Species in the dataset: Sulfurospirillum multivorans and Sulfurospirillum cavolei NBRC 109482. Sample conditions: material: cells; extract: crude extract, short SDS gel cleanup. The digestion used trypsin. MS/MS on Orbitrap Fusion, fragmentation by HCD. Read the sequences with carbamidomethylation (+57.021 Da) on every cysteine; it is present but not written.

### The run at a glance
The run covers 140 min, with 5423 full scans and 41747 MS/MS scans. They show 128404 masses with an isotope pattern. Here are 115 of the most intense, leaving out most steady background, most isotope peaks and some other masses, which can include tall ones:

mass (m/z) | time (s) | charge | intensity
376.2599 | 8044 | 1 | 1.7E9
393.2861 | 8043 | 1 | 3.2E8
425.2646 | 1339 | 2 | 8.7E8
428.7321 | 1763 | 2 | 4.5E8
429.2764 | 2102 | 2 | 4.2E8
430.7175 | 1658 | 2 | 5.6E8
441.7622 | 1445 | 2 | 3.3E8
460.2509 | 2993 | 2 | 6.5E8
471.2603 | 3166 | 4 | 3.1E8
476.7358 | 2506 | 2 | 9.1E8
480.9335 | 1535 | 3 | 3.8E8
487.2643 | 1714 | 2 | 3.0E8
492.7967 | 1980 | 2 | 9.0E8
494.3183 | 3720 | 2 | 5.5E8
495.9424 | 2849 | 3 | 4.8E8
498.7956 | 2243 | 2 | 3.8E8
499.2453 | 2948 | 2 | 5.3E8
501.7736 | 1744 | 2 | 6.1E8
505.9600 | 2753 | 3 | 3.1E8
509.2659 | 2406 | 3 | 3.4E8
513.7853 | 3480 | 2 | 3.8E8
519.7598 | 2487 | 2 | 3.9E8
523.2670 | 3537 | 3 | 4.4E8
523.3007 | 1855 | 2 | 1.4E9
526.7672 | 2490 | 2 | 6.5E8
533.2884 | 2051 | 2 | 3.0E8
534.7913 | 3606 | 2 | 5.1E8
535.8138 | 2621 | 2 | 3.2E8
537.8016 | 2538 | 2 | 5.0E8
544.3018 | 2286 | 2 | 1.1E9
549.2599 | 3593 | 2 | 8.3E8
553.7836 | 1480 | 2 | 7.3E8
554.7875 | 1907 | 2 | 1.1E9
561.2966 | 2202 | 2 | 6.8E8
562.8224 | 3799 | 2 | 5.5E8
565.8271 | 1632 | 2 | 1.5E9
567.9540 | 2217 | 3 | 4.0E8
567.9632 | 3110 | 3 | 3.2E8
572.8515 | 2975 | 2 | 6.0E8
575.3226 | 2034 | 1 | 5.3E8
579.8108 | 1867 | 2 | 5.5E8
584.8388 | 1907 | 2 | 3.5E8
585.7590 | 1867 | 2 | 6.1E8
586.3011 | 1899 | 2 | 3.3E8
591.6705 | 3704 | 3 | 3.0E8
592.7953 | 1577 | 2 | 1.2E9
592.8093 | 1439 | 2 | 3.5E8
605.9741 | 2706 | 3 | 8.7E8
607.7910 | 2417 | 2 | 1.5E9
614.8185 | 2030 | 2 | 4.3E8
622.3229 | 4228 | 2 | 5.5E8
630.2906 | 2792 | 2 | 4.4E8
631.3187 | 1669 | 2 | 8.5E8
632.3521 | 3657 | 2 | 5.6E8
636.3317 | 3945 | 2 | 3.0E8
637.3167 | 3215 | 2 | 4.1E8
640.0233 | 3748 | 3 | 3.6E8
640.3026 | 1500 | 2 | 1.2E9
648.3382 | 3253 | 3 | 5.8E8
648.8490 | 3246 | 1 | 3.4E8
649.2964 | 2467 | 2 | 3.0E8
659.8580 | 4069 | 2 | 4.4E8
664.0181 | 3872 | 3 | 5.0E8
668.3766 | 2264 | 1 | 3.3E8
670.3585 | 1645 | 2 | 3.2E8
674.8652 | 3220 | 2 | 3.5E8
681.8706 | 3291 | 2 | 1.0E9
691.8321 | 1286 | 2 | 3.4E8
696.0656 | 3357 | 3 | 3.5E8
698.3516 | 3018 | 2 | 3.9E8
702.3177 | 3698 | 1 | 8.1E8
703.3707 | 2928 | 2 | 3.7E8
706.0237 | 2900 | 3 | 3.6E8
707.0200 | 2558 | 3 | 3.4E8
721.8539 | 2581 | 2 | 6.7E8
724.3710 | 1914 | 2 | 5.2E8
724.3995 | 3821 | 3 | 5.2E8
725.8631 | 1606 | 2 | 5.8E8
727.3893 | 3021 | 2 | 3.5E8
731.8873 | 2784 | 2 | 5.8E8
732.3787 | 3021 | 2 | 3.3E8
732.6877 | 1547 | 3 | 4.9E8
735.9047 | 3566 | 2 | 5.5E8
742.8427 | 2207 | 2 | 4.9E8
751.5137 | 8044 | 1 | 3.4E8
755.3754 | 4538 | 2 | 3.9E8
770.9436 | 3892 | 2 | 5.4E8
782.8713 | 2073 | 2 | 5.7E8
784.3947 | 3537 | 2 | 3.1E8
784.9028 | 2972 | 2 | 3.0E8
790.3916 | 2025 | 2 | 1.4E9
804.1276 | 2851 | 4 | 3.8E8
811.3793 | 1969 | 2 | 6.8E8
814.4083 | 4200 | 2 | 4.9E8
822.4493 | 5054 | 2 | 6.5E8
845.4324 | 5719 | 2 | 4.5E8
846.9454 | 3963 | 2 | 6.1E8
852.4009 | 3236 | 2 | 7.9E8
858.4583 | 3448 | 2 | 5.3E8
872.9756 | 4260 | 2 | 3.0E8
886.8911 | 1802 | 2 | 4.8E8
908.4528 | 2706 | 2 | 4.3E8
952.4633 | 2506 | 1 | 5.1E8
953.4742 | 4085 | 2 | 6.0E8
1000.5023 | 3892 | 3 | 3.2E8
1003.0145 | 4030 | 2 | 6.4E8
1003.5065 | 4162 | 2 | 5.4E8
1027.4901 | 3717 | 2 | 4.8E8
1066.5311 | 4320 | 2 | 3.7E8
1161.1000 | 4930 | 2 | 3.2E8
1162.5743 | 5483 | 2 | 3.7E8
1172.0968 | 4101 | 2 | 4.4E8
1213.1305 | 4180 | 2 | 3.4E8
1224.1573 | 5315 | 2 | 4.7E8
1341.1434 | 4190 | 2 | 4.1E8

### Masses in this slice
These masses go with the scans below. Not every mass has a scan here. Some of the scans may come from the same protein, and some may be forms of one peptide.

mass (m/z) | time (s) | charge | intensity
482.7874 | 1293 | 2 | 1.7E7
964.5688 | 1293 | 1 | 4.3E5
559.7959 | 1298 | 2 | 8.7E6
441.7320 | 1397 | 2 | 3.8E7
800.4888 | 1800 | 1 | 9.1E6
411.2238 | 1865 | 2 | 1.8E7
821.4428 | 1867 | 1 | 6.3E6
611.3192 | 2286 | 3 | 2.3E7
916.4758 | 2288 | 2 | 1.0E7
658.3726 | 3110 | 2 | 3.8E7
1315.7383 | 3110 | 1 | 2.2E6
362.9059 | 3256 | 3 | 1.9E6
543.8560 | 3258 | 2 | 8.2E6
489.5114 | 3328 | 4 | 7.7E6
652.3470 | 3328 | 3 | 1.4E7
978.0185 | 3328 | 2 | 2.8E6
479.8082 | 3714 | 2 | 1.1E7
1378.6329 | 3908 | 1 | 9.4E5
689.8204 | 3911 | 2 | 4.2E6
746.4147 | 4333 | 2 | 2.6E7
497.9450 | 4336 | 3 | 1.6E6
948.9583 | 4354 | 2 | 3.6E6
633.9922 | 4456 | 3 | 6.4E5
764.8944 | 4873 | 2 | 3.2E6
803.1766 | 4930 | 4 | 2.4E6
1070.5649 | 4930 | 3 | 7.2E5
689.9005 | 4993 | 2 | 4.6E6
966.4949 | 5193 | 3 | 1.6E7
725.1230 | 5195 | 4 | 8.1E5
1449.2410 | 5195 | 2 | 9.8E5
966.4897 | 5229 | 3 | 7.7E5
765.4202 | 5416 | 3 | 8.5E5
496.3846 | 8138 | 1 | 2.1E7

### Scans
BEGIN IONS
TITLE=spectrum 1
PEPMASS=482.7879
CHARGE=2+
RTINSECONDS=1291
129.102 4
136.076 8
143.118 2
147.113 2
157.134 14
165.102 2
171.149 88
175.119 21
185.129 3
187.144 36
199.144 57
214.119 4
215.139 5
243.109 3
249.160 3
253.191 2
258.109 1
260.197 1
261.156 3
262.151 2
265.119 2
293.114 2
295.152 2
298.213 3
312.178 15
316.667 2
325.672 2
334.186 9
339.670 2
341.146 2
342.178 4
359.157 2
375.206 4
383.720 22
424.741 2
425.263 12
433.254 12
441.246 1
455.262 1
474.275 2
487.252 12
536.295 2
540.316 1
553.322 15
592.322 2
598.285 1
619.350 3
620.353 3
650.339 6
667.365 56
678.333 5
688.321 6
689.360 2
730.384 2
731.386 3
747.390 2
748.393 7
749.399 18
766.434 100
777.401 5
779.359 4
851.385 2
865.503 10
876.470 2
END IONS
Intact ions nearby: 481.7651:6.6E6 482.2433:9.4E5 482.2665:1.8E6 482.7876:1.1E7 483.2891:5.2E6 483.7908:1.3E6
Proposed peptides:
* VVVNQLHR, 0.99
Protein: DNA-directed RNA polymerase subunit beta (rpoB, A0AA86AJL6)
Labelled peaks:
171.149,a2
175.119,y1
199.144,b2
214.119,int(VN)
243.109,int(NQ)
295.152,y2-17
298.213,b3
312.178,y2
325.672,y5-17(2+)
334.186,y5(2+)
342.178,int(VNQ)
375.206,y6-17(2+)
383.720,y6(2+)
424.741,y7-17(2+)
425.263,y3
433.254,y7(2+)
441.246,int(VVNQ)
455.262,int(VNQL)
474.275,prec-17(2+)
536.295,y4-17
540.316,b5
553.322,y4
650.339,y5-17
667.365,y5
749.399,y6-17
766.434,y6
865.503,y7

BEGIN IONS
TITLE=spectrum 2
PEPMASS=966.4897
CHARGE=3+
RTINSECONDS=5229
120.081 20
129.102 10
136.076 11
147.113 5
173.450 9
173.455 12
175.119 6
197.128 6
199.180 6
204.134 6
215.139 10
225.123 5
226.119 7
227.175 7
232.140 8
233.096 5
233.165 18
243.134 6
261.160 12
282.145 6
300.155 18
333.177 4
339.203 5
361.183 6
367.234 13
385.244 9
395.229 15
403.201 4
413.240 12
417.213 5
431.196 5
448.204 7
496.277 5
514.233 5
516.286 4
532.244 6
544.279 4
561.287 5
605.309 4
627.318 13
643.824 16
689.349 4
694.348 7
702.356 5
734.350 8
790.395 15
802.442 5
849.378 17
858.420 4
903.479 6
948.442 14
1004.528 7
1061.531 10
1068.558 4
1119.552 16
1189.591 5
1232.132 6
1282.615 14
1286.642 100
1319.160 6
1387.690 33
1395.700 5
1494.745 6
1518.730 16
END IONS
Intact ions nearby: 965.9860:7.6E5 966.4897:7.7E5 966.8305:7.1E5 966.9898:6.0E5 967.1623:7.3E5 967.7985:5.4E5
Proposed peptides:
* FLSSPIIDKESGEVLYDTLTQLDEGK, 0.90
Protein: DNA-directed RNA polymerase subunit beta (rpoB, A0AA86AJL6)
Labelled peaks:
120.081,immonium F
129.102,y1-18
136.076,immonium Y
147.113,y1
204.134,y2
233.165,a2
261.160,b2
333.177,y3
417.213,b4-18
448.204,y4
561.287,y5
689.349,y6
702.356,b13(2+)
790.395,y7
903.479,y8
1004.528,y9
1119.552,y10
1232.132,y22(2+)
1282.615,y11
1319.160,y24(2+)
1395.700,y12

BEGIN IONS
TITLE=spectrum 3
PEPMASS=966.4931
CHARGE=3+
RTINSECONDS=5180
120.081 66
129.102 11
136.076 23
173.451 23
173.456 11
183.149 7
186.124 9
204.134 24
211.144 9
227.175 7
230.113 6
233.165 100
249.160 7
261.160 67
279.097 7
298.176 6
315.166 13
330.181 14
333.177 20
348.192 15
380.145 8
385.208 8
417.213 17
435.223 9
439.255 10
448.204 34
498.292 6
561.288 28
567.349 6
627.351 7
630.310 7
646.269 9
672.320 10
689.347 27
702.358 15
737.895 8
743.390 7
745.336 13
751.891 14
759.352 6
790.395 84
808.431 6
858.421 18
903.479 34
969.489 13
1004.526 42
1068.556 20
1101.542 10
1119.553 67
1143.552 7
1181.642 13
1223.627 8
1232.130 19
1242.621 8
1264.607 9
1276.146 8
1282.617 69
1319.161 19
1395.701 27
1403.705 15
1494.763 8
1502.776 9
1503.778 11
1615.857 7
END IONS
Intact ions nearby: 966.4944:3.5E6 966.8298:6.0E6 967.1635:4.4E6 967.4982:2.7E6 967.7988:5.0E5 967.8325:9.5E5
The same precursor as scan 2. The peaks in common include scan 2's y7, y8, y9, y10, y11, y12, y22(2+) and y24(2+).
Proposed peptides:
* FLSSPIIDKESGEVLYDTLTQLDEGK, 0.99
Protein: DNA-directed RNA polymerase subunit beta (rpoB, A0AA86AJL6)
Labelled peaks:
120.081,immonium F
129.102,y1-18
136.076,immonium Y
183.149,int(PI-28)
186.124,y2-18
204.134,y2
211.144,int(PI)
227.175,int(II)
230.113,int(TQ)
233.165,a2
261.160,b2
279.097,int(YD)
298.176,int(SPI)
315.166,y3-18
330.181,b3-18
333.177,y3
348.192,b3
380.145,int(YDT)
385.208,int(LSSP)
417.213,b4-18
435.223,b4
439.255,int(PIID)
448.204,y4
561.288,y5
567.349,int(PIIDK)
627.351,b6-18
672.320,y6-17
689.347,y6
702.358,b13(2+)
751.891,b14(2+)
790.395,y7
808.431,b15(2+)
903.479,y8
1004.526,y9
1101.542,y10-18
1119.553,y10
1223.627,y22-17(2+)
1232.130,y22(2+)
1264.607,y11-18
1282.617,y11
1319.161,y24(2+)
1395.701,y12
1403.705,b13
1494.763,y13
1502.776,b14
1503.778,b14 iso1
1615.857,b15

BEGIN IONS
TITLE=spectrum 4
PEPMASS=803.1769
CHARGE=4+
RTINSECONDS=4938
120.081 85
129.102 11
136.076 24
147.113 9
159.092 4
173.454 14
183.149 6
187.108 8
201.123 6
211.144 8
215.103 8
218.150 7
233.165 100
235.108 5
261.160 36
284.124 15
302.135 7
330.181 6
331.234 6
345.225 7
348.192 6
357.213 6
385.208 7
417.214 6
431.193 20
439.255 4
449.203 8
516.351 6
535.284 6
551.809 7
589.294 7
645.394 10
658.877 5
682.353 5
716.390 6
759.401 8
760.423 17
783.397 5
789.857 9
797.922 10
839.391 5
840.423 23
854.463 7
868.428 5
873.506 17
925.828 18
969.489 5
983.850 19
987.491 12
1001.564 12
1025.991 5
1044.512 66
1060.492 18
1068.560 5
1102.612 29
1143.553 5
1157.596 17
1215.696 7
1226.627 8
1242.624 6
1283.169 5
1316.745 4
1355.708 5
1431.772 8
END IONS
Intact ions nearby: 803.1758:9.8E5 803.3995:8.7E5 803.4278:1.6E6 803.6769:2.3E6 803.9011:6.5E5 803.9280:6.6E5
Against scan 3, this peptide measures about 312.22 Da heavier. Recurring here: that scan's b2 and b3. Moved by the same mass: scan 3's y2 to 516.351 (y5 here), y3 to 645.394 (y6 here), y4 to 760.423 (y7 here), y5 to 873.506 (y8 here), y7 to 1102.612 (y10 here).
Proposed peptides:
* FLSSPIIDKESGEVLYDTLTQLDEGKLAK, 0.99
Protein: DNA-directed RNA polymerase subunit beta (rpoB, A0AA86AJL6)
Labelled peaks:
120.081,immonium F
129.102,y1-18
136.076,immonium Y
147.113,y1
183.149,int(PI-28)
201.123,y2-17
211.144,int(PI)
218.150,y2
233.165,a2
261.160,b2
330.181,b3-18
331.234,y3
348.192,b3
357.213,int(IDK)
385.208,int(LSSP)
417.214,b4-18
439.255,int(PIID)
516.351,y5
551.809,y10(2+)
645.394,y6
658.877,y12(2+)
716.390,y13(2+)
760.423,y7
797.922,y14(2+)
854.463,y15(2+)
873.506,y8
925.828,y25(3+)
983.850,y27(3+)
1001.564,b9
1102.612,y10
1215.696,y11
1226.627,y22(2+)
1316.745,y12
1431.772,y13
Probable co-eluting peptide: DVSFIGFGTFSTATR, 2+, precursor 803.40. Ions: b2 215.103, b3 302.135, b4 449.203, y5 535.284, y6 682.353, y7 783.397, y8 840.423, y9 987.491, y10 1044.512, y11 1157.596

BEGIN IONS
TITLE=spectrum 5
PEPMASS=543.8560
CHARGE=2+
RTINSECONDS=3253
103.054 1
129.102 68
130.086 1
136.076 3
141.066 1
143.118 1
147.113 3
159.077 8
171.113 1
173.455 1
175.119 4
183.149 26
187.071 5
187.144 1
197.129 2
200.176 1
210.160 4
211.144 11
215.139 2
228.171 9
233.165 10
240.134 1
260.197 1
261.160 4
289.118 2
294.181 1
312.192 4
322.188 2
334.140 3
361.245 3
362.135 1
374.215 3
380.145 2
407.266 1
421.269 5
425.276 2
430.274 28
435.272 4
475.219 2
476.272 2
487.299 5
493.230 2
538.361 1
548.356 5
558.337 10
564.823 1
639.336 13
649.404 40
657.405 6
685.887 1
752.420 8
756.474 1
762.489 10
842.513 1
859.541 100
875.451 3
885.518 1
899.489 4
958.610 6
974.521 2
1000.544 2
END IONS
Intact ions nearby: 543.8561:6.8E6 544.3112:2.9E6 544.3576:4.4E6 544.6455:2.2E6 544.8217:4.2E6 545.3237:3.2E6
Proposed peptides:
* KVPITILFR, 0.99
Protein: DNA-directed RNA polymerase subunit beta (rpoB, A0AA86AJL6)
Labelled peaks:
175.119,y1
187.144,int(IT-28)
197.129,int(VP)
200.176,a2
210.160,b2-18
211.144,b2-17
215.139,int(IT)
228.171,b2
233.165,int(LF-28)
261.160,int(LF)
294.181,int(PIT-18)
312.192,int(PIT)
322.188,y2
421.269,y7-18(2+)
425.276,int(PITI)
430.274,y7(2+)
435.272,y3
538.361,int(PITIL)
548.356,y4
649.404,y5
762.489,y6
842.513,y7-17
859.541,y7
958.610,y8

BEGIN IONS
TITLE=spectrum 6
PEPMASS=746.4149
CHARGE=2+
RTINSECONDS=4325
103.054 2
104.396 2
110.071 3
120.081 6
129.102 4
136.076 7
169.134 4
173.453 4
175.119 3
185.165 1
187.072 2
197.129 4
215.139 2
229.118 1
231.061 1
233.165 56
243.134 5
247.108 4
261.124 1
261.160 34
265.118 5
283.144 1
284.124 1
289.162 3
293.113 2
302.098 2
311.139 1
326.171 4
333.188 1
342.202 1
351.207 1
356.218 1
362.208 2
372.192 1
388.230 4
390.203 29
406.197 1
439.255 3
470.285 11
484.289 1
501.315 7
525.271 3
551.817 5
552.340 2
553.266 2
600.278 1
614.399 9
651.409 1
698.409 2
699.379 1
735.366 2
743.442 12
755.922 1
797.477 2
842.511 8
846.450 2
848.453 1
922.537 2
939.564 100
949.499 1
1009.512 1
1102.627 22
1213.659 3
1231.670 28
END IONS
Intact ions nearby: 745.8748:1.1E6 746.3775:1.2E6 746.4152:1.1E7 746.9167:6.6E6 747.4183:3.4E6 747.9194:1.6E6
Proposed peptides:
* FIEYPVEILVNR, 0.99
Protein: DNA-directed RNA polymerase subunit beta (rpoB, A0AA86AJL6)
Labelled peaks:
120.081,immonium F
136.076,immonium Y
169.134,int(PV-28)
175.119,y1
197.129,int(PV)
215.139,int(IE-28)
229.118,int(VE)
233.165,a2
243.134,int(IE)
261.124,int(YP)
261.160,b2
265.118,int(EY-28)
289.162,y2
293.113,int(EY)
326.171,int(PVE)
342.202,int(VEI)
356.218,int(EIL)
362.208,a3
372.192,b3-18
388.230,y3
390.203,b3
406.197,int(IEY)
439.255,int(PVEI)
470.285,y8(2+)
484.289,y4-17
501.315,y4
525.271,a4
551.817,y9(2+)
552.340,int(PVEIL)
553.266,b4
614.399,y5
651.409,int(PVEILV)
743.442,y6
842.511,y7
922.537,y8-17
939.564,y8
1102.627,y9
1213.659,y10-18
1231.670,y10

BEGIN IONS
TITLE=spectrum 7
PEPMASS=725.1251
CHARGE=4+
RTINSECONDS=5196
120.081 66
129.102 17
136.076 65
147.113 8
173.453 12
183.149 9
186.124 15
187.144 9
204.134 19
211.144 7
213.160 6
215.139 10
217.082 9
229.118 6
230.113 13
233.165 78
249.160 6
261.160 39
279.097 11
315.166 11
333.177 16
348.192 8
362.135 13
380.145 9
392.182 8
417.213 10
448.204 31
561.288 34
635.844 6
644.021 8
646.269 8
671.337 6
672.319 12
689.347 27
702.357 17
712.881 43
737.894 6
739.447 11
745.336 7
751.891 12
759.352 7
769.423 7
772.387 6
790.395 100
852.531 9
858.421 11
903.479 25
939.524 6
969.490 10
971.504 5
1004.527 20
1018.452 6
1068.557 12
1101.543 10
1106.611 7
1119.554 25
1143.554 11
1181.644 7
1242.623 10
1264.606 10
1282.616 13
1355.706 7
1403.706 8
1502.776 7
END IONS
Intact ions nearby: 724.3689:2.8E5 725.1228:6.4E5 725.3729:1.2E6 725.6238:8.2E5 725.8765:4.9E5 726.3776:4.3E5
Same neutral mass as scan 3, in a different charge state and at about the same time. Shared peaks include that scan's y4, y5, y6, y7, y8, y9, y10 and y11.
Proposed peptides:
* FLSSPIIDKESGEVLYDTLTQLDEGK, 0.99
Protein: DNA-directed RNA polymerase subunit beta (rpoB, A0AA86AJL6)
Labelled peaks:
120.081,immonium F
129.102,y1-18
136.076,immonium Y
147.113,y1
183.149,int(PI-28)
186.124,y2-18
187.144,int(TL-28)
204.134,y2
211.144,int(PI)
213.160,int(VL)
215.139,int(TL)
217.082,int(ES)
229.118,int(ID)
230.113,int(TQ)
233.165,a2
261.160,b2
279.097,int(YD)
315.166,y3-18
333.177,y3
348.192,b3
362.135,int(YDT-18)
380.145,int(YDT)
392.182,int(LYD)
417.213,b4-18
448.204,y4
561.288,y5
671.337,y6-18
672.319,y6-17
689.347,y6
702.357,b13(2+)
751.891,b14(2+)
772.387,y7-18
790.395,y7
903.479,y8
1004.527,y9
1101.543,y10-18
1119.554,y10
1264.606,y11-18
1282.616,y11
1403.706,b13
1502.776,b14

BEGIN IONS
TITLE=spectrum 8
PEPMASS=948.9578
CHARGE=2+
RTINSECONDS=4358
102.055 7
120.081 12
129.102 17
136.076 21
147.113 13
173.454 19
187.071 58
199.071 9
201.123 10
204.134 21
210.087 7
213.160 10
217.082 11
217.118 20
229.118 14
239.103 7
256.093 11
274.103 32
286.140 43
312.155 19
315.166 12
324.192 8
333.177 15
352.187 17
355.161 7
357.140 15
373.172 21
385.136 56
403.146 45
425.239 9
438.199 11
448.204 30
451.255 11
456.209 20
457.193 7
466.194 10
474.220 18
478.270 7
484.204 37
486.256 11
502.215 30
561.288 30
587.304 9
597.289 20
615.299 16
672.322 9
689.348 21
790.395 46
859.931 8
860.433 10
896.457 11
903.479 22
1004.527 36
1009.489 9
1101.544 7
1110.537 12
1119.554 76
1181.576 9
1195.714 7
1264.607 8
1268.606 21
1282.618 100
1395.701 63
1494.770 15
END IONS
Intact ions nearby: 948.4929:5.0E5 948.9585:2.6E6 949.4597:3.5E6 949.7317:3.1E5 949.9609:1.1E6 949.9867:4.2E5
Compared with scan 2, this peptide measures about 1000.55 Da lighter. Shared peaks include that scan's y5, y6, y7, y8, y9, y10, y11 and y12.
Proposed peptides:
* ESGEVLYDTLTQLDEGK, 0.99
Protein: DNA-directed RNA polymerase subunit beta (rpoB, A0AA86AJL6)
Labelled peaks:
102.055,a1
129.102,y1-18
136.076,immonium Y
147.113,y1
187.071,int(GE)
199.071,b2-18
201.123,int(EV-28)
204.134,y2
213.160,int(VL)
217.082,b2
229.118,int(EV)
256.093,b3-18
274.103,b3
286.140,int(GEV)
315.166,y3-18
333.177,y3
373.172,int(SGEV)
385.136,b4-18
403.146,b4
448.204,y4
474.220,a5
484.204,b5-18
502.215,b5
561.288,y5
587.304,a6
597.289,b6-18
615.299,b6
672.322,y6-17
689.348,y6
790.395,y7
903.479,y8
1004.527,y9
1101.544,y10-18
1119.554,y10
1264.607,y11-18
1282.618,y11
1395.701,y12
1494.770,y13

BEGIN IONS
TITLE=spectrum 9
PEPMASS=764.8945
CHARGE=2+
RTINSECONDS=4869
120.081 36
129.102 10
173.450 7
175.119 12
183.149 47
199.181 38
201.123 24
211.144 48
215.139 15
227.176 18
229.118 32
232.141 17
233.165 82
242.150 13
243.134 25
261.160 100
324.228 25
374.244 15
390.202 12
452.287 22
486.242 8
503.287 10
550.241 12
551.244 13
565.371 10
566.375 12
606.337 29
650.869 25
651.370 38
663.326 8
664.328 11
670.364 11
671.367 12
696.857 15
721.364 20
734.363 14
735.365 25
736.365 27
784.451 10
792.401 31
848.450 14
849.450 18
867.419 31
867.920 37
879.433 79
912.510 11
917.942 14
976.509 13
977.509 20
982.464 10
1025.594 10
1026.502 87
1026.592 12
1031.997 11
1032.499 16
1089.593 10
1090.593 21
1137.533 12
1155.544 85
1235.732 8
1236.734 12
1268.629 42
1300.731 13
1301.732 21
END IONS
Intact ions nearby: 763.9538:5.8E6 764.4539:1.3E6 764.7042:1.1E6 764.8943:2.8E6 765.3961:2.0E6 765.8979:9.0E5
Proposed peptides:
* FLIEFSADNFLGR, 0.99
Protein: DNA-directed RNA polymerase subunit beta (rpoB, A0AA86AJL6)
Labelled peaks:
120.081,immonium F
175.119,y1
199.181,int(LI-28)
215.139,int(IE-28)
227.176,int(LI)
232.141,y2
233.165,a2
243.134,int(IE)
261.160,b2
374.244,b3
390.202,int(IEF)
503.287,b4
606.337,y5
721.364,y6
792.401,y7
879.433,y8
1026.502,y9
1137.533,y10-18
1155.544,y10
1268.629,y11

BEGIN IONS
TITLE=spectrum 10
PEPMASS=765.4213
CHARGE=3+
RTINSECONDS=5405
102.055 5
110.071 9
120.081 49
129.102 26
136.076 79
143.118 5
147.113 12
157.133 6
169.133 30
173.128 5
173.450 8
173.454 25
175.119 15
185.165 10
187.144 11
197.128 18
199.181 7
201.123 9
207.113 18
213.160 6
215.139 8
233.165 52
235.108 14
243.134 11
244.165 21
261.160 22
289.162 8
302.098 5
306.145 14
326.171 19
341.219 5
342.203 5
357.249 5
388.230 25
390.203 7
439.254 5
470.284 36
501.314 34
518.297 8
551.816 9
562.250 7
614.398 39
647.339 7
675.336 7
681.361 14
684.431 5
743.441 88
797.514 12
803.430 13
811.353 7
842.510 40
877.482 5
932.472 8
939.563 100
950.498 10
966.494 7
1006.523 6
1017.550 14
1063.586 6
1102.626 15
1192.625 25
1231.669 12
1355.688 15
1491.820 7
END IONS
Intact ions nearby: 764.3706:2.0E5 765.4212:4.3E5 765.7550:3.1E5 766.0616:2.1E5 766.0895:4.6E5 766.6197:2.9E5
Against scan 6, the neutral mass is about 802.43 Da heavier. Shared peaks include that scan's y5, y6, y7, y8, y8(2+), y9, y9(2+) and y10. Shifted by that mass: scan 6's b4 to 1355.688 (b11 here).
Proposed peptides:
* FIEDGIKFIEYPVEILVNR, 0.99
Protein: DNA-directed RNA polymerase subunit beta (rpoB, A0AA86AJL6)
Labelled peaks:
102.055,immonium E
120.081,immonium F
136.076,immonium Y
169.133,int(PV-28)
175.119,y1
185.165,int(LV-28)
197.128,int(PV)
213.160,int(LV)
215.139,int(IE-28)
233.165,a2
243.134,int(IE)
261.160,b2
289.162,y2
302.098,int(EDG)
326.171,int(PVE)
342.203,int(VEI)
388.230,y3
390.203,b3
439.254,int(PVEI)
470.284,y8(2+)
501.314,y4
518.297,int(KFIE)
551.816,y9(2+)
562.250,b5
614.398,y5
647.339,a6
675.336,b6
743.441,y6
803.430,b7
842.510,y7
939.563,y8
950.498,b8
1017.550,y17(2+)
1063.586,b9
1102.626,y9
1192.625,b10
1231.669,y10
1355.688,b11
1491.820,y12

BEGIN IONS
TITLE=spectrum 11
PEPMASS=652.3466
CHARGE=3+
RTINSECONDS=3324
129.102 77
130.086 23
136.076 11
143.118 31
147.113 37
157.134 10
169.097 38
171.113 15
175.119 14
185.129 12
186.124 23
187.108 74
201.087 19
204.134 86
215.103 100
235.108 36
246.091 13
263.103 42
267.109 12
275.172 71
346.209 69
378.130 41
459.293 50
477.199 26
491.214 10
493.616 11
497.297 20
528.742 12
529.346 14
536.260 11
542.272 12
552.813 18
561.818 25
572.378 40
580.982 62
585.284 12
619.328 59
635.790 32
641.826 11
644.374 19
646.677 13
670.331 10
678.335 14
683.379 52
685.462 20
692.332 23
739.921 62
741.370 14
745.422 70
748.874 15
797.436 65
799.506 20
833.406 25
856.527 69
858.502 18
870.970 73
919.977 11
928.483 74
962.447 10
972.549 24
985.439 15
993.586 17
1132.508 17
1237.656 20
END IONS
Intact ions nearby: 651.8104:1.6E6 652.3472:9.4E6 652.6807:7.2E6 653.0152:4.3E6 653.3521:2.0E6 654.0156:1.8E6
Proposed peptides:
* VDFDLKDEHGNLLLAAGK, 0.99
Protein: DNA-directed RNA polymerase subunit beta (rpoB, A0AA86AJL6)
Labelled peaks:
129.102,y1-18
130.086,y1-17
147.113,y1
157.134,int(LA-28)
185.129,int(LA)
186.124,y2-18
187.108,a2
204.134,y2
215.103,b2
235.108,int(DF-28)
263.103,int(DF)
267.109,int(EH)
275.172,y3
346.209,y4
378.130,int(DFD)
459.293,y5
477.199,b4
491.214,int(DFDL)
497.297,y10(2+)
552.813,y11-18(2+)
561.818,y11(2+)
572.378,y6
580.982,y16(3+)
619.328,y12(2+)
635.790,b11(2+)
646.677,prec-17(3+)
683.379,y13(2+)
685.462,y7
692.332,b12(2+)
739.921,y14(2+)
748.874,b13(2+)
797.436,y15(2+)
799.506,y8
833.406,b7
856.527,y9
870.970,y16(2+)
919.977,y17-17(2+)
928.483,y17(2+)
962.447,b8
993.586,y10
1237.656,y12
Probable co-eluting peptide: AVFDEAQGYFR, 2+, precursor 651.81. Ions: b2 171.113, y1 175.119, y4 542.272, y5 670.331, y6 741.370, y8 985.439, y9 1132.508

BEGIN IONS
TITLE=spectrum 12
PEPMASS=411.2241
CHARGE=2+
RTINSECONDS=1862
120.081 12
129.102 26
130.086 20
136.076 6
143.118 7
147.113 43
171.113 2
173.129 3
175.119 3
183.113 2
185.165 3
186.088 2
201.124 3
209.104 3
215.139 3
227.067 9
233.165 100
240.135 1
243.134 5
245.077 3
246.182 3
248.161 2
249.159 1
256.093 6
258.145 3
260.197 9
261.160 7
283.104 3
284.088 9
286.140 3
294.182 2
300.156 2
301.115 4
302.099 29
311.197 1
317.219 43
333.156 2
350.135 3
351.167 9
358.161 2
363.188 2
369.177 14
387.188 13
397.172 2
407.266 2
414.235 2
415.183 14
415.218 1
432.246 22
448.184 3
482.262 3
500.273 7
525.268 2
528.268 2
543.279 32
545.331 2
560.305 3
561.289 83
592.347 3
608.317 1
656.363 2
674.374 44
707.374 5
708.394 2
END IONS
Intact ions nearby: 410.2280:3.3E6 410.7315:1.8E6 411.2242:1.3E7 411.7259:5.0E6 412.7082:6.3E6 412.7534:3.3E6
Proposed peptides:
* FIEDGIK, 0.98
Protein: DNA-directed RNA polymerase subunit beta (rpoB, A0AA86AJL6)
Labelled peaks:
120.081,immonium F
129.102,y1-18
130.086,y1-17
143.118,int(GI-28)
147.113,y1
171.113,int(GI)
215.139,int(IE-28)
227.067,int(ED-18)
233.165,a2
243.134,int(IE)
245.077,int(ED)
260.197,y2
261.160,b2
284.088,int(EDG-18)
286.140,int(DGI)
302.099,int(EDG)
317.219,y3
358.161,int(IED)
414.235,y4-18
415.183,int(IEDG)
415.218,y4-17
432.246,y4
543.279,y5-18
561.289,y5
656.363,y6-18
674.374,y6

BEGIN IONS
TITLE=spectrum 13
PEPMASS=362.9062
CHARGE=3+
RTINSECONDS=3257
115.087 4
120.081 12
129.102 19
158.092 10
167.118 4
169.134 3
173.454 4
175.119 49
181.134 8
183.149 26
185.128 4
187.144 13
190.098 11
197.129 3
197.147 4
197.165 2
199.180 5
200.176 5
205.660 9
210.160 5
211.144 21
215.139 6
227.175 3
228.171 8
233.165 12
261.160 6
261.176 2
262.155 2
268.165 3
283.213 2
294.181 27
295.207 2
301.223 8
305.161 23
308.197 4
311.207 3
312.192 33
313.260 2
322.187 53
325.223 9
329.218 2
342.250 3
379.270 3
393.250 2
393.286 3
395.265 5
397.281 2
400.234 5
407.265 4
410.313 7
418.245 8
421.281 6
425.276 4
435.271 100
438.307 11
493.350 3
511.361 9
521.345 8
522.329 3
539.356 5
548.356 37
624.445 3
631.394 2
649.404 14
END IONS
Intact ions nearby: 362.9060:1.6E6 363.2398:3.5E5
Same neutral mass as scan 5, in a different charge state and at about the same time. Recurring here: that scan's b2, y1, y2, y3, y4 and y5.
Proposed peptides:
* KVPITILFR, 0.99
Protein: DNA-directed RNA polymerase subunit beta (rpoB, A0AA86AJL6)
Labelled peaks:
120.081,immonium F
158.092,y1-17
169.134,int(VP-28)
175.119,y1
187.144,int(IT-28)
197.129,int(VP)
199.180,int(IL-28)
200.176,a2
210.160,b2-18
211.144,b2-17
215.139,int(IT)
227.175,int(IL)
228.171,b2
233.165,int(LF-28)
261.160,int(LF)
261.176,b5-18(2+)
294.181,int(PIT-18)
305.161,y2-17
308.197,b3-17
312.192,int(PIT)
322.187,y2
325.223,b3
410.313,a4
418.245,y3-17
421.281,b4-17
425.276,int(PITI)
435.271,y3
438.307,b4
511.361,a5
521.345,b5-18
522.329,b5-17
539.356,b5
548.356,y4
631.394,y5-18
649.404,y5

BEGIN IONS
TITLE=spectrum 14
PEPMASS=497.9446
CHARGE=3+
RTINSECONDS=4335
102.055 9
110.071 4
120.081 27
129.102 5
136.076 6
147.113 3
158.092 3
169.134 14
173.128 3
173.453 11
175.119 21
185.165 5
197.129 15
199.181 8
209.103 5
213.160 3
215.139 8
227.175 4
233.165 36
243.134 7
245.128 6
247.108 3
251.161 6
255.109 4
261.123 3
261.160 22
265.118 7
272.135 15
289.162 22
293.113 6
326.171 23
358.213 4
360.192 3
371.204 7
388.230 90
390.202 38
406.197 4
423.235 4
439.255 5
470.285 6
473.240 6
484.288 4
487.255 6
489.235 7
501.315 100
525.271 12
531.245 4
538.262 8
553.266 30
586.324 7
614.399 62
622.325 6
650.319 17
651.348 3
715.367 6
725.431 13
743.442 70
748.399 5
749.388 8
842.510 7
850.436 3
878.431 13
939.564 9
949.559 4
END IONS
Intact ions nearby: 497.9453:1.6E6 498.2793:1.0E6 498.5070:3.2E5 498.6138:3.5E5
The same neutral mass as scan 6, in a different charge state and at about the same time. The peaks in common include scan 6's y2, y3, y4, y5, y6, y7, y8 and y8(2+).
Proposed peptides:
* FIEYPVEILVNR, 0.99
Protein: DNA-directed RNA polymerase subunit beta (rpoB, A0AA86AJL6)
Labelled peaks:
102.055,immonium E
120.081,immonium F
136.076,immonium Y
158.092,y1-17
169.134,int(PV-28)
175.119,y1
185.165,int(LV-28)
197.129,int(PV)
199.181,int(IL-28)
213.160,int(LV)
215.139,int(IE-28)
227.175,int(IL)
233.165,a2
243.134,int(IE)
251.161,y4(2+)
261.123,int(YP)
261.160,b2
265.118,int(EY-28)
272.135,y2-17
289.162,y2
293.113,int(EY)
326.171,int(PVE)
360.192,int(YPV)
371.204,y3-17
388.230,y3
390.202,b3
406.197,int(IEY)
439.255,int(PVEI)
470.285,y8(2+)
484.288,y4-17
489.235,int(EYPV)
501.315,y4
525.271,a4
553.266,b4
614.399,y5
622.325,a5
650.319,b5
725.431,y6-18
743.442,y6
749.388,b6
842.510,y7
850.436,a7
878.431,b7
939.564,y8

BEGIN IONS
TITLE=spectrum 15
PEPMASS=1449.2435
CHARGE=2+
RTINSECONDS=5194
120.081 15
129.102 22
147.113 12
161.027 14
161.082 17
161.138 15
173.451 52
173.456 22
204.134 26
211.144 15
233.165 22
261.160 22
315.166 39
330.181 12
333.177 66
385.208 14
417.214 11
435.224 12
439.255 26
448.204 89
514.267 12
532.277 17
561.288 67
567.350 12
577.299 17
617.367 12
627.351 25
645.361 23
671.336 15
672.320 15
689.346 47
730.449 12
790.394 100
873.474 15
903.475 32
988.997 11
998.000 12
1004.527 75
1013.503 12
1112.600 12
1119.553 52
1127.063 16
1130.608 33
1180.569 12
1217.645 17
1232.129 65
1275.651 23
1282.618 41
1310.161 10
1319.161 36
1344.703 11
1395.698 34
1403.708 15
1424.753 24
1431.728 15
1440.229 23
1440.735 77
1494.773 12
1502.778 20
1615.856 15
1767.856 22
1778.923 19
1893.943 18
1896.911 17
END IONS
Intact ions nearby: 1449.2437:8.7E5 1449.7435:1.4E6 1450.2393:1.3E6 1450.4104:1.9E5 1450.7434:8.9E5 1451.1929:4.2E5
The same neutral mass as scan 7, at another charge and at about the same time. The peaks in common include that scan's y4, y5, y6, y7, y8, y9, y10 and y11.
Proposed peptides:
* FLSSPIIDKESGEVLYDTLTQLDEGK, 0.99
Protein: DNA-directed RNA polymerase subunit beta (rpoB, A0AA86AJL6)
Labelled peaks:
120.081,immonium F
129.102,y1-18
147.113,y1
204.134,y2
211.144,int(PI)
233.165,a2
261.160,b2
315.166,y3-18
330.181,b3-18
333.177,y3
385.208,int(LSSP)
417.214,b4-18
435.224,b4
439.255,int(PIID)
448.204,y4
514.267,b5-18
532.277,b5
561.288,y5
567.350,int(PIIDK)
617.367,a6
627.351,b6-18
645.361,b6
671.336,y6-18
672.320,y6-17
689.346,y6
790.394,y7
873.474,b8
903.475,y8
988.997,b18-18(2+)
998.000,b18(2+)
1004.527,y9
1112.600,b10-18
1119.553,y10
1127.063,y20(2+)
1130.608,b10
1217.645,b11
1232.129,y22(2+)
1275.651,y23(2+)
1282.618,y11
1310.161,y24-18(2+)
1319.161,y24(2+)
1395.698,y12
1403.708,b13
1440.229,prec-18(2+)
1440.735,prec-17(2+)
1494.773,y13
1502.778,b14
1615.856,b15
1767.856,y16
1778.923,b16
1893.943,b17
1896.911,y17

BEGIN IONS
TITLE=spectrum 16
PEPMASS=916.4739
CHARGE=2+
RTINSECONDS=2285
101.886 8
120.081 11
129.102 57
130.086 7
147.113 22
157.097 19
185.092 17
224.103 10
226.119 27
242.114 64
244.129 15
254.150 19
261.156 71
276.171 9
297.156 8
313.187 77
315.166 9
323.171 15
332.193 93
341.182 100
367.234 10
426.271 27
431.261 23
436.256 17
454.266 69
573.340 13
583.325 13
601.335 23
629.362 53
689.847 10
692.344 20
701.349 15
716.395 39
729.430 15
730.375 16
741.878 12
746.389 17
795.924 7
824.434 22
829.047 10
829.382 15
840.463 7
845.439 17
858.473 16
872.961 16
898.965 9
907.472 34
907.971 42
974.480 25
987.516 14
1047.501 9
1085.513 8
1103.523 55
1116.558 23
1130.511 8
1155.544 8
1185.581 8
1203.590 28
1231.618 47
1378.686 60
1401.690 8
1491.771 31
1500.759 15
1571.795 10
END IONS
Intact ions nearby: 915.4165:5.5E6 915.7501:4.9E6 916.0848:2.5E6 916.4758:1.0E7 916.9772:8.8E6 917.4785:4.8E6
Proposed peptides:
* SPGVIFKEEESPTVANK, 0.99
Protein: DNA-directed RNA polymerase subunit beta (rpoB, A0AA86AJL6)
Labelled peaks:
120.081,immonium F
129.102,y1-18
130.086,y1-17
147.113,y1
157.097,a2
185.092,b2
224.103,b3-18
242.114,b3
244.129,y2-17
254.150,int(PGV)
261.156,y2
276.171,int(FK)
313.187,a4
315.166,y3-17
323.171,b4-18
332.193,y3
341.182,b4
367.234,int(PGVI)
426.271,a5
431.261,y4
436.256,b5-18
454.266,b5
573.340,a6
583.325,b6-18
601.335,b6
629.362,y6
689.847,y12(2+)
692.344,b13-18(2+)
701.349,b13(2+)
716.395,y7
729.430,b7
741.878,b14-18(2+)
746.389,y13(2+)
795.924,y14(2+)
824.434,y15(2+)
840.463,b8-18
845.439,y8
858.473,b8
872.961,y16(2+)
907.472,prec-18(2+)
907.971,prec-17(2+)
974.480,y9
987.516,b9
1085.513,y10-18
1103.523,y10
1116.558,b10
1185.581,b11-18
1203.590,b11
1231.618,y11
1378.686,y12
1401.690,b13
1491.771,y13
1500.759,b14
1571.795,b15

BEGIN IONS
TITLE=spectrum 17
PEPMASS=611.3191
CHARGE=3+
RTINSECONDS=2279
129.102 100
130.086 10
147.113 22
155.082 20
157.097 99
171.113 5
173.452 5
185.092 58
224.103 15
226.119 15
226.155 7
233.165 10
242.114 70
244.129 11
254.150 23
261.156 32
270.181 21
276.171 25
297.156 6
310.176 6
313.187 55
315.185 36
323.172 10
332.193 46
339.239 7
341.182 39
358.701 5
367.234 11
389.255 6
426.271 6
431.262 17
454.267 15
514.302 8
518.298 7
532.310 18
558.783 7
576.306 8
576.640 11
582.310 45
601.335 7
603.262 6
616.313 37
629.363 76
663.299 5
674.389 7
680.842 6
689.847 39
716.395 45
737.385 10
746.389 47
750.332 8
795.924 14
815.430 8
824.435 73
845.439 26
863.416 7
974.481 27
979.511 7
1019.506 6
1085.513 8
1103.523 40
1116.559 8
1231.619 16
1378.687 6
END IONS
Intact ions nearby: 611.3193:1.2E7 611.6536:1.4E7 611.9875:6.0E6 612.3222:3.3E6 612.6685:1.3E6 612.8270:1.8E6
The same neutral mass as scan 16, at another charge and at about the same time. The peaks in common include that scan's y9, y10, y11, y12, y12(2+), y13(2+), y14(2+) and y15(2+).
Proposed peptides:
* SPGVIFKEEESPTVANK, 0.99
Protein: DNA-directed RNA polymerase subunit beta (rpoB, A0AA86AJL6)
Labelled peaks:
129.102,y1-18
130.086,y1-17
147.113,y1
155.082,int(PG)
157.097,a2
171.113,int(VA)
185.092,b2
224.103,b3-18
242.114,b3
244.129,y2-17
254.150,int(PGV)
261.156,y2
270.181,int(GVI)
276.171,int(FK)
313.187,a4
315.185,y6(2+)
323.172,b4-18
332.193,y3
341.182,b4
358.701,y7(2+)
367.234,int(PGVI)
389.255,int(IFK)
426.271,a5
431.262,y4
454.267,b5
514.302,y5-18
518.298,int(IFKE)
532.310,y5
558.783,b10(2+)
582.310,y16(3+)
601.335,b6
616.313,y11(2+)
629.363,y6
680.842,y12-18(2+)
689.847,y12(2+)
716.395,y7
737.385,y13-18(2+)
746.389,y13(2+)
795.924,y14(2+)
815.430,y15-18(2+)
824.435,y15(2+)
845.439,y8
974.481,y9
1085.513,y10-18
1103.523,y10
1116.559,b10
1231.619,y11
1378.687,y12

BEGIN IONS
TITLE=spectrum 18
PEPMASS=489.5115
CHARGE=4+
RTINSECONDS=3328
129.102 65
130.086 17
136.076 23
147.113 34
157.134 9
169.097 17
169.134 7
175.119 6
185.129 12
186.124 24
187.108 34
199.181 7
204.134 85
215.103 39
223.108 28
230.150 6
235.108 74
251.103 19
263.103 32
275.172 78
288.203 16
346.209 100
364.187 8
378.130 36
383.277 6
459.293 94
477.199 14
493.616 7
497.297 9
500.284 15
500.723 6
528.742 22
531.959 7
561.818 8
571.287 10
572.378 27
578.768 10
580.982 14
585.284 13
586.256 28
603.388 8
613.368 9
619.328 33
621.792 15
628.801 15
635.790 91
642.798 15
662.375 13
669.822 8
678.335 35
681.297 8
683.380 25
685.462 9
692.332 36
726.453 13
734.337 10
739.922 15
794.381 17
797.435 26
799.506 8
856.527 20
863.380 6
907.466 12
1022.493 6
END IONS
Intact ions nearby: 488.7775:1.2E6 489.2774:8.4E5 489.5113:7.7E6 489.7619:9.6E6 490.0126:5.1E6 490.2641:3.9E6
The same neutral mass as scan 11, in a different charge state and at about the same time. Recurring here: scan 11's y9, y10(2+), y11(2+), y12(2+), y13(2+), y14(2+), y15(2+) and y16(3+).
Proposed peptides:
* VDFDLKDEHGNLLLAAGK, 0.99
Protein: DNA-directed RNA polymerase subunit beta (rpoB, A0AA86AJL6)
Labelled peaks:
129.102,y1-18
130.086,y1-17
147.113,y1
157.134,int(LA-28)
185.129,int(LA)
186.124,y2-18
187.108,a2
204.134,y2
215.103,b2
230.150,y5(2+)
235.108,int(DF-28)
263.103,int(DF)
275.172,y3
346.209,y4
378.130,int(DFD)
459.293,y5
477.199,b4
493.616,y14(3+)
497.297,y10(2+)
531.959,y15(3+)
561.818,y11(2+)
572.378,y6
578.768,b10(2+)
580.982,y16(3+)
619.328,y12(2+)
635.790,b11(2+)
683.380,y13(2+)
685.462,y7
692.332,b12(2+)
739.922,y14(2+)
797.435,y15(2+)
799.506,y8
856.527,y9

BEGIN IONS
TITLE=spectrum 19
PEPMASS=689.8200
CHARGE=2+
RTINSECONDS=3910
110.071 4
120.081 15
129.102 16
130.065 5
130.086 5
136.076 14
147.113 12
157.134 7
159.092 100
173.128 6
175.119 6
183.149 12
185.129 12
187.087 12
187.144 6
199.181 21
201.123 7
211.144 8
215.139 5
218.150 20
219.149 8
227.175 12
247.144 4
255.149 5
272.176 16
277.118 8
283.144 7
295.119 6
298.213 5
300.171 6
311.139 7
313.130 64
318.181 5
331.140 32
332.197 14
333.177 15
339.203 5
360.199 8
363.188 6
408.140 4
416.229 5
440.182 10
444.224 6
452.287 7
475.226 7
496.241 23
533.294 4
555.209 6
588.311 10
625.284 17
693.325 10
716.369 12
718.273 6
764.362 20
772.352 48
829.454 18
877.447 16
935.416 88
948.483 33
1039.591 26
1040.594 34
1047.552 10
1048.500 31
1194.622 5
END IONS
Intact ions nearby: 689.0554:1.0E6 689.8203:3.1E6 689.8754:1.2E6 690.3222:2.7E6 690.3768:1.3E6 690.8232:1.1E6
Proposed peptides:
* GSWLYFEYDAK, 0.99
Protein: DNA-directed RNA polymerase subunit beta (rpoB, A0AA86AJL6)
Labelled peaks:
120.081,immonium F
129.102,y1-18
130.086,y1-17
136.076,immonium Y
147.113,y1
159.092,immonium W
201.123,y2-17
218.150,y2
272.176,int(WL-28)
277.118,int(FE)
283.144,int(YF-28)
300.171,int(WL)
311.139,int(YF)
313.130,b3-18
331.140,b3
333.177,y3
408.140,int(EYD)
416.229,a4
440.182,int(YFE)
444.224,b4
496.241,y4
555.209,int(FEYD)
625.284,y5
772.352,y6
935.416,y7
1048.500,y8
Probable co-eluting peptide: IIAATIENAQPILQIDNAR, 3+, precursor 688.72. Ions: y1 175.119, b2 227.175, b3 298.213, y3 360.199, y4 475.226, y5 588.311, y6 716.369, y7 829.454, y9 1039.591

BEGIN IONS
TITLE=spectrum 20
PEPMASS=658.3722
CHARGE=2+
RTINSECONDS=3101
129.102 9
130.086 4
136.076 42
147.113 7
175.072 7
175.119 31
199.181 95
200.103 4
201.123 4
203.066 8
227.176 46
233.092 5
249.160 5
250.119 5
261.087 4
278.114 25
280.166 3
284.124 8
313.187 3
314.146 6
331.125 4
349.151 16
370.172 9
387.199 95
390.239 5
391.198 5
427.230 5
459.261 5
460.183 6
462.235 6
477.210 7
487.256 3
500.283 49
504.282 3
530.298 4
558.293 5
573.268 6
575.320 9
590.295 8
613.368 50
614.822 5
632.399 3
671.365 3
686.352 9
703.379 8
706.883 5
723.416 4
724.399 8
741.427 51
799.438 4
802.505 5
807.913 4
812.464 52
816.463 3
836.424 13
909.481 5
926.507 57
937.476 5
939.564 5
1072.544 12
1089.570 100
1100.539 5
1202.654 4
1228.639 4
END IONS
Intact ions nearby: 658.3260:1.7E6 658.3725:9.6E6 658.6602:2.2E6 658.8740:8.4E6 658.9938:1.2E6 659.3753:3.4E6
Proposed peptides:
* LIYNAQIIPDR, 0.99
Protein: DNA-directed RNA polymerase subunit beta (rpoB, A0AA86AJL6)
Labelled peaks:
136.076,immonium Y
175.119,y1
199.181,a2
200.103,int(AQ)
227.176,b2
250.119,int(YN-28)
278.114,int(YN)
313.187,int(AQI)
314.146,int(NAQ)
349.151,int(YNA)
370.172,y3-17
387.199,y3
390.239,b3
391.198,int(IYN)
427.230,int(NAQI)
462.235,int(IYNA)
477.210,int(YNAQ)
487.256,b4-17
500.283,y4
504.282,b4
558.293,b5-17
575.320,b5
613.368,y5
686.352,b6-17
703.379,b6
723.416,y6-18
724.399,y6-17
741.427,y6
799.438,b7-17
812.464,y7
816.463,b7
909.481,y8-17
926.507,y8
1072.544,y9-17
1089.570,y9
1202.654,y10

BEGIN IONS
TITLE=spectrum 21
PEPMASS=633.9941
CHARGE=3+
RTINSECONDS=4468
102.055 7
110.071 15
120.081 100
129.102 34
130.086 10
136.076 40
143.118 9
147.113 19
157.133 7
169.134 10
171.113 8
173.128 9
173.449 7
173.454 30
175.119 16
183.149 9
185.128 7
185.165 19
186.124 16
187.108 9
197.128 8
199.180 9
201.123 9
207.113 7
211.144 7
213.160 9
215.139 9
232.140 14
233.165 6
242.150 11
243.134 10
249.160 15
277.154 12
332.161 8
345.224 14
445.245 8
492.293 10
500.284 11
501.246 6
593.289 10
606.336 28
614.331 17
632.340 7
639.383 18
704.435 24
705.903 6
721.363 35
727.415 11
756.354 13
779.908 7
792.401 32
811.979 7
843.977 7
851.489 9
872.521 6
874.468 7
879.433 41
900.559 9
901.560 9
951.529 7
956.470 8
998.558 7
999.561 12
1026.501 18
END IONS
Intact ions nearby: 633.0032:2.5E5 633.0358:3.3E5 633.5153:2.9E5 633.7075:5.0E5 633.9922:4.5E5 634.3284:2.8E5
Against scan 9, the neutral mass is about 371.19 Da heavier. Recurring here: that scan's y1, y2, y5, y6, y7, y8 and y9. Moved by the same mass: that scan's b2 to 632.340 (b5 here), b4 to 874.468 (b7 here).
Proposed peptides:
* ENKFLIEFSADNFLGR, 0.99
Protein: DNA-directed RNA polymerase subunit beta (rpoB, A0AA86AJL6)
Labelled peaks:
102.055,a1
120.081,immonium F
175.119,y1
232.140,y2
345.224,y3
492.293,y4
501.246,b4-18
606.336,y5
614.331,b5-18
632.340,b5
721.363,y6
727.415,b6-18
792.401,y7
874.468,b7
879.433,y8
1026.501,y9
Probable co-eluting peptide: VLHRPTFFPVPSFIIK, 3+, precursor 633.37. Ions: y1 147.113, b2 213.160, y6 704.435, b7 851.489, y8 900.559, b8 998.558

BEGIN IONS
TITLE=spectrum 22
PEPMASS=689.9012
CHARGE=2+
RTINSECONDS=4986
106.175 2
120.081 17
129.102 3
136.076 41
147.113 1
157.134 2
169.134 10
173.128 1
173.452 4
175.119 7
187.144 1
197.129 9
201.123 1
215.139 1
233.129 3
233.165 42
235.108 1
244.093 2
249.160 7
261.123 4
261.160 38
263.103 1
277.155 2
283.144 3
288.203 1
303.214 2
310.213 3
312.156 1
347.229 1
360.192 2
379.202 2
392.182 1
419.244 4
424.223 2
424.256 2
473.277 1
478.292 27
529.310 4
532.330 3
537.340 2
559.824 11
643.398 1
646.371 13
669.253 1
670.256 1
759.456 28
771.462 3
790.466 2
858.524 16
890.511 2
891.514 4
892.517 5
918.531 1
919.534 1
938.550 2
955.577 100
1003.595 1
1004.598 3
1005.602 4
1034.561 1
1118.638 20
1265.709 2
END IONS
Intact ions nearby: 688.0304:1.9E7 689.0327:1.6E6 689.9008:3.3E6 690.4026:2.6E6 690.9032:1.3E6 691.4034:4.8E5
Proposed peptides:
* LFYPVLNIMIR, 0.99
Protein: DNA-directed RNA polymerase subunit beta (rpoB, A0AA86AJL6)
Labelled peaks:
120.081,immonium F
136.076,immonium Y
169.134,int(PV-28)
175.119,y1
197.129,int(PV)
233.129,int(YP-28)
233.165,a2
261.123,int(YP)
261.160,b2
288.203,y2
310.213,int(PVL)
360.192,int(YPV)
419.244,y3
424.223,b3
424.256,int(PVLN)
473.277,int(YPVL)
478.292,y8(2+)
532.330,y4
537.340,int(PVLNI)
559.824,y9(2+)
646.371,y5
759.456,y6
858.524,y7
938.550,y8-17
955.577,y8
1118.638,y9
1265.709,y10

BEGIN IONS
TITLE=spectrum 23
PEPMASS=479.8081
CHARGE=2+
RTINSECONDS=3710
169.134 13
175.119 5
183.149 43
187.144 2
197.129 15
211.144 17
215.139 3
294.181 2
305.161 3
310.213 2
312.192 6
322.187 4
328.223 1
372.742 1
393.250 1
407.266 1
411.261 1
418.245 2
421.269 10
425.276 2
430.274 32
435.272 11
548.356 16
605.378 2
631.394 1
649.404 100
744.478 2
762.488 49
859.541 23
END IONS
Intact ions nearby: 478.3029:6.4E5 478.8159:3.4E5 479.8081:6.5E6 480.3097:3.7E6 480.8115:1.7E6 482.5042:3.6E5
Against scan 13, the neutral mass is about 128.10 Da lighter. Shared peaks include scan 13's y1, y2, y3, y4 and y5. Shifted by that mass: that scan's b3 to 197.129 (b2 here), b4 to 310.213 (b3 here), b5 to 411.261 (b4 here).
Proposed peptides:
* VPITILFR, 0.99
Protein: DNA-directed RNA polymerase subunit beta (rpoB, A0AA86AJL6)
Labelled peaks:
169.134,a2
175.119,y1
183.149,int(PI-28)
187.144,int(IT-28)
197.129,b2
211.144,int(PI)
215.139,int(IT)
294.181,int(PIT-18)
305.161,y2-17
310.213,b3
312.192,int(PIT)
322.187,y2
328.223,int(ITI)
372.742,y6-18(2+)
393.250,b4-18
411.261,b4
418.245,y3-17
421.269,y7-18(2+)
425.276,int(PITI)
430.274,y7(2+)
435.272,y3
548.356,y4
631.394,y5-18
649.404,y5
744.478,y6-18
762.488,y6
859.541,y7

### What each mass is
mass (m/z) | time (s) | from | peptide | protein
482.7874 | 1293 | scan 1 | VVVNQLHR | rpoB
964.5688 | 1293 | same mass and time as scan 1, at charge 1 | VVVNQLHR | rpoB
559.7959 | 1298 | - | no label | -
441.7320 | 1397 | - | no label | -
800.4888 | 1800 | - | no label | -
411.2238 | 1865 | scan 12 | FIEDGIK | rpoB
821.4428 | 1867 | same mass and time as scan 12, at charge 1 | FIEDGIK | rpoB
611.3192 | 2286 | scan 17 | SPGVIFKEEESPTVANK | rpoB
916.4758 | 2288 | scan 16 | SPGVIFKEEESPTVANK | rpoB
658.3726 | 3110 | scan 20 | LIYNAQIIPDR | rpoB
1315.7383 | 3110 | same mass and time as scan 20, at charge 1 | LIYNAQIIPDR | rpoB
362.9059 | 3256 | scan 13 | KVPITILFR | rpoB
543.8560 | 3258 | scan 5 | KVPITILFR | rpoB
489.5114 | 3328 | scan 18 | VDFDLKDEHGNLLLAAGK | rpoB
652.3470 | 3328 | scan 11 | VDFDLKDEHGNLLLAAGK | rpoB
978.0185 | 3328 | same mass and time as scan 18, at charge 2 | VDFDLKDEHGNLLLAAGK | rpoB
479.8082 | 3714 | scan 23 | VPITILFR | rpoB
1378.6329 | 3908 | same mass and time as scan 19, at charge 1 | GSWLYFEYDAK | rpoB
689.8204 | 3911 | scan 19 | GSWLYFEYDAK | rpoB
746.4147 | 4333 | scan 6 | FIEYPVEILVNR | rpoB
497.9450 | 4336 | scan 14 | FIEYPVEILVNR | rpoB
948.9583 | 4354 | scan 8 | ESGEVLYDTLTQLDEGK | rpoB
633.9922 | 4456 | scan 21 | ENKFLIEFSADNFLGR | rpoB
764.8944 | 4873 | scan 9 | FLIEFSADNFLGR | rpoB
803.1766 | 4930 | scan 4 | FLSSPIIDKESGEVLYDTLTQLDEGKLAK | rpoB
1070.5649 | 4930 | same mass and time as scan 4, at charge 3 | FLSSPIIDKESGEVLYDTLTQLDEGKLAK | rpoB
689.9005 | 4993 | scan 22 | LFYPVLNIMIR | rpoB
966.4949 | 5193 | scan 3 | FLSSPIIDKESGEVLYDTLTQLDEGK | rpoB
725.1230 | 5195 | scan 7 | FLSSPIIDKESGEVLYDTLTQLDEGK | rpoB
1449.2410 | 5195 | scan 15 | FLSSPIIDKESGEVLYDTLTQLDEGK | rpoB
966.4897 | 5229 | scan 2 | FLSSPIIDKESGEVLYDTLTQLDEGK | rpoB
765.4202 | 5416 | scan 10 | FIEDGIKFIEYPVEILVNR | rpoB
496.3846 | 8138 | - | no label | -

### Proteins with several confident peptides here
- Scans 1, 2, 3, 4, 5, 6, 7, 8, 9, 10, 11, 12, 13, 14, 15, 16, 17, 18, 19, 20, 21, 22 and 23: 16 peptides of DNA-directed RNA polymerase subunit beta (rpoB, A0AA86AJL6). These scans cover residues 148-194, 206-214, 226-270 and 280-327 of its 1385 residues.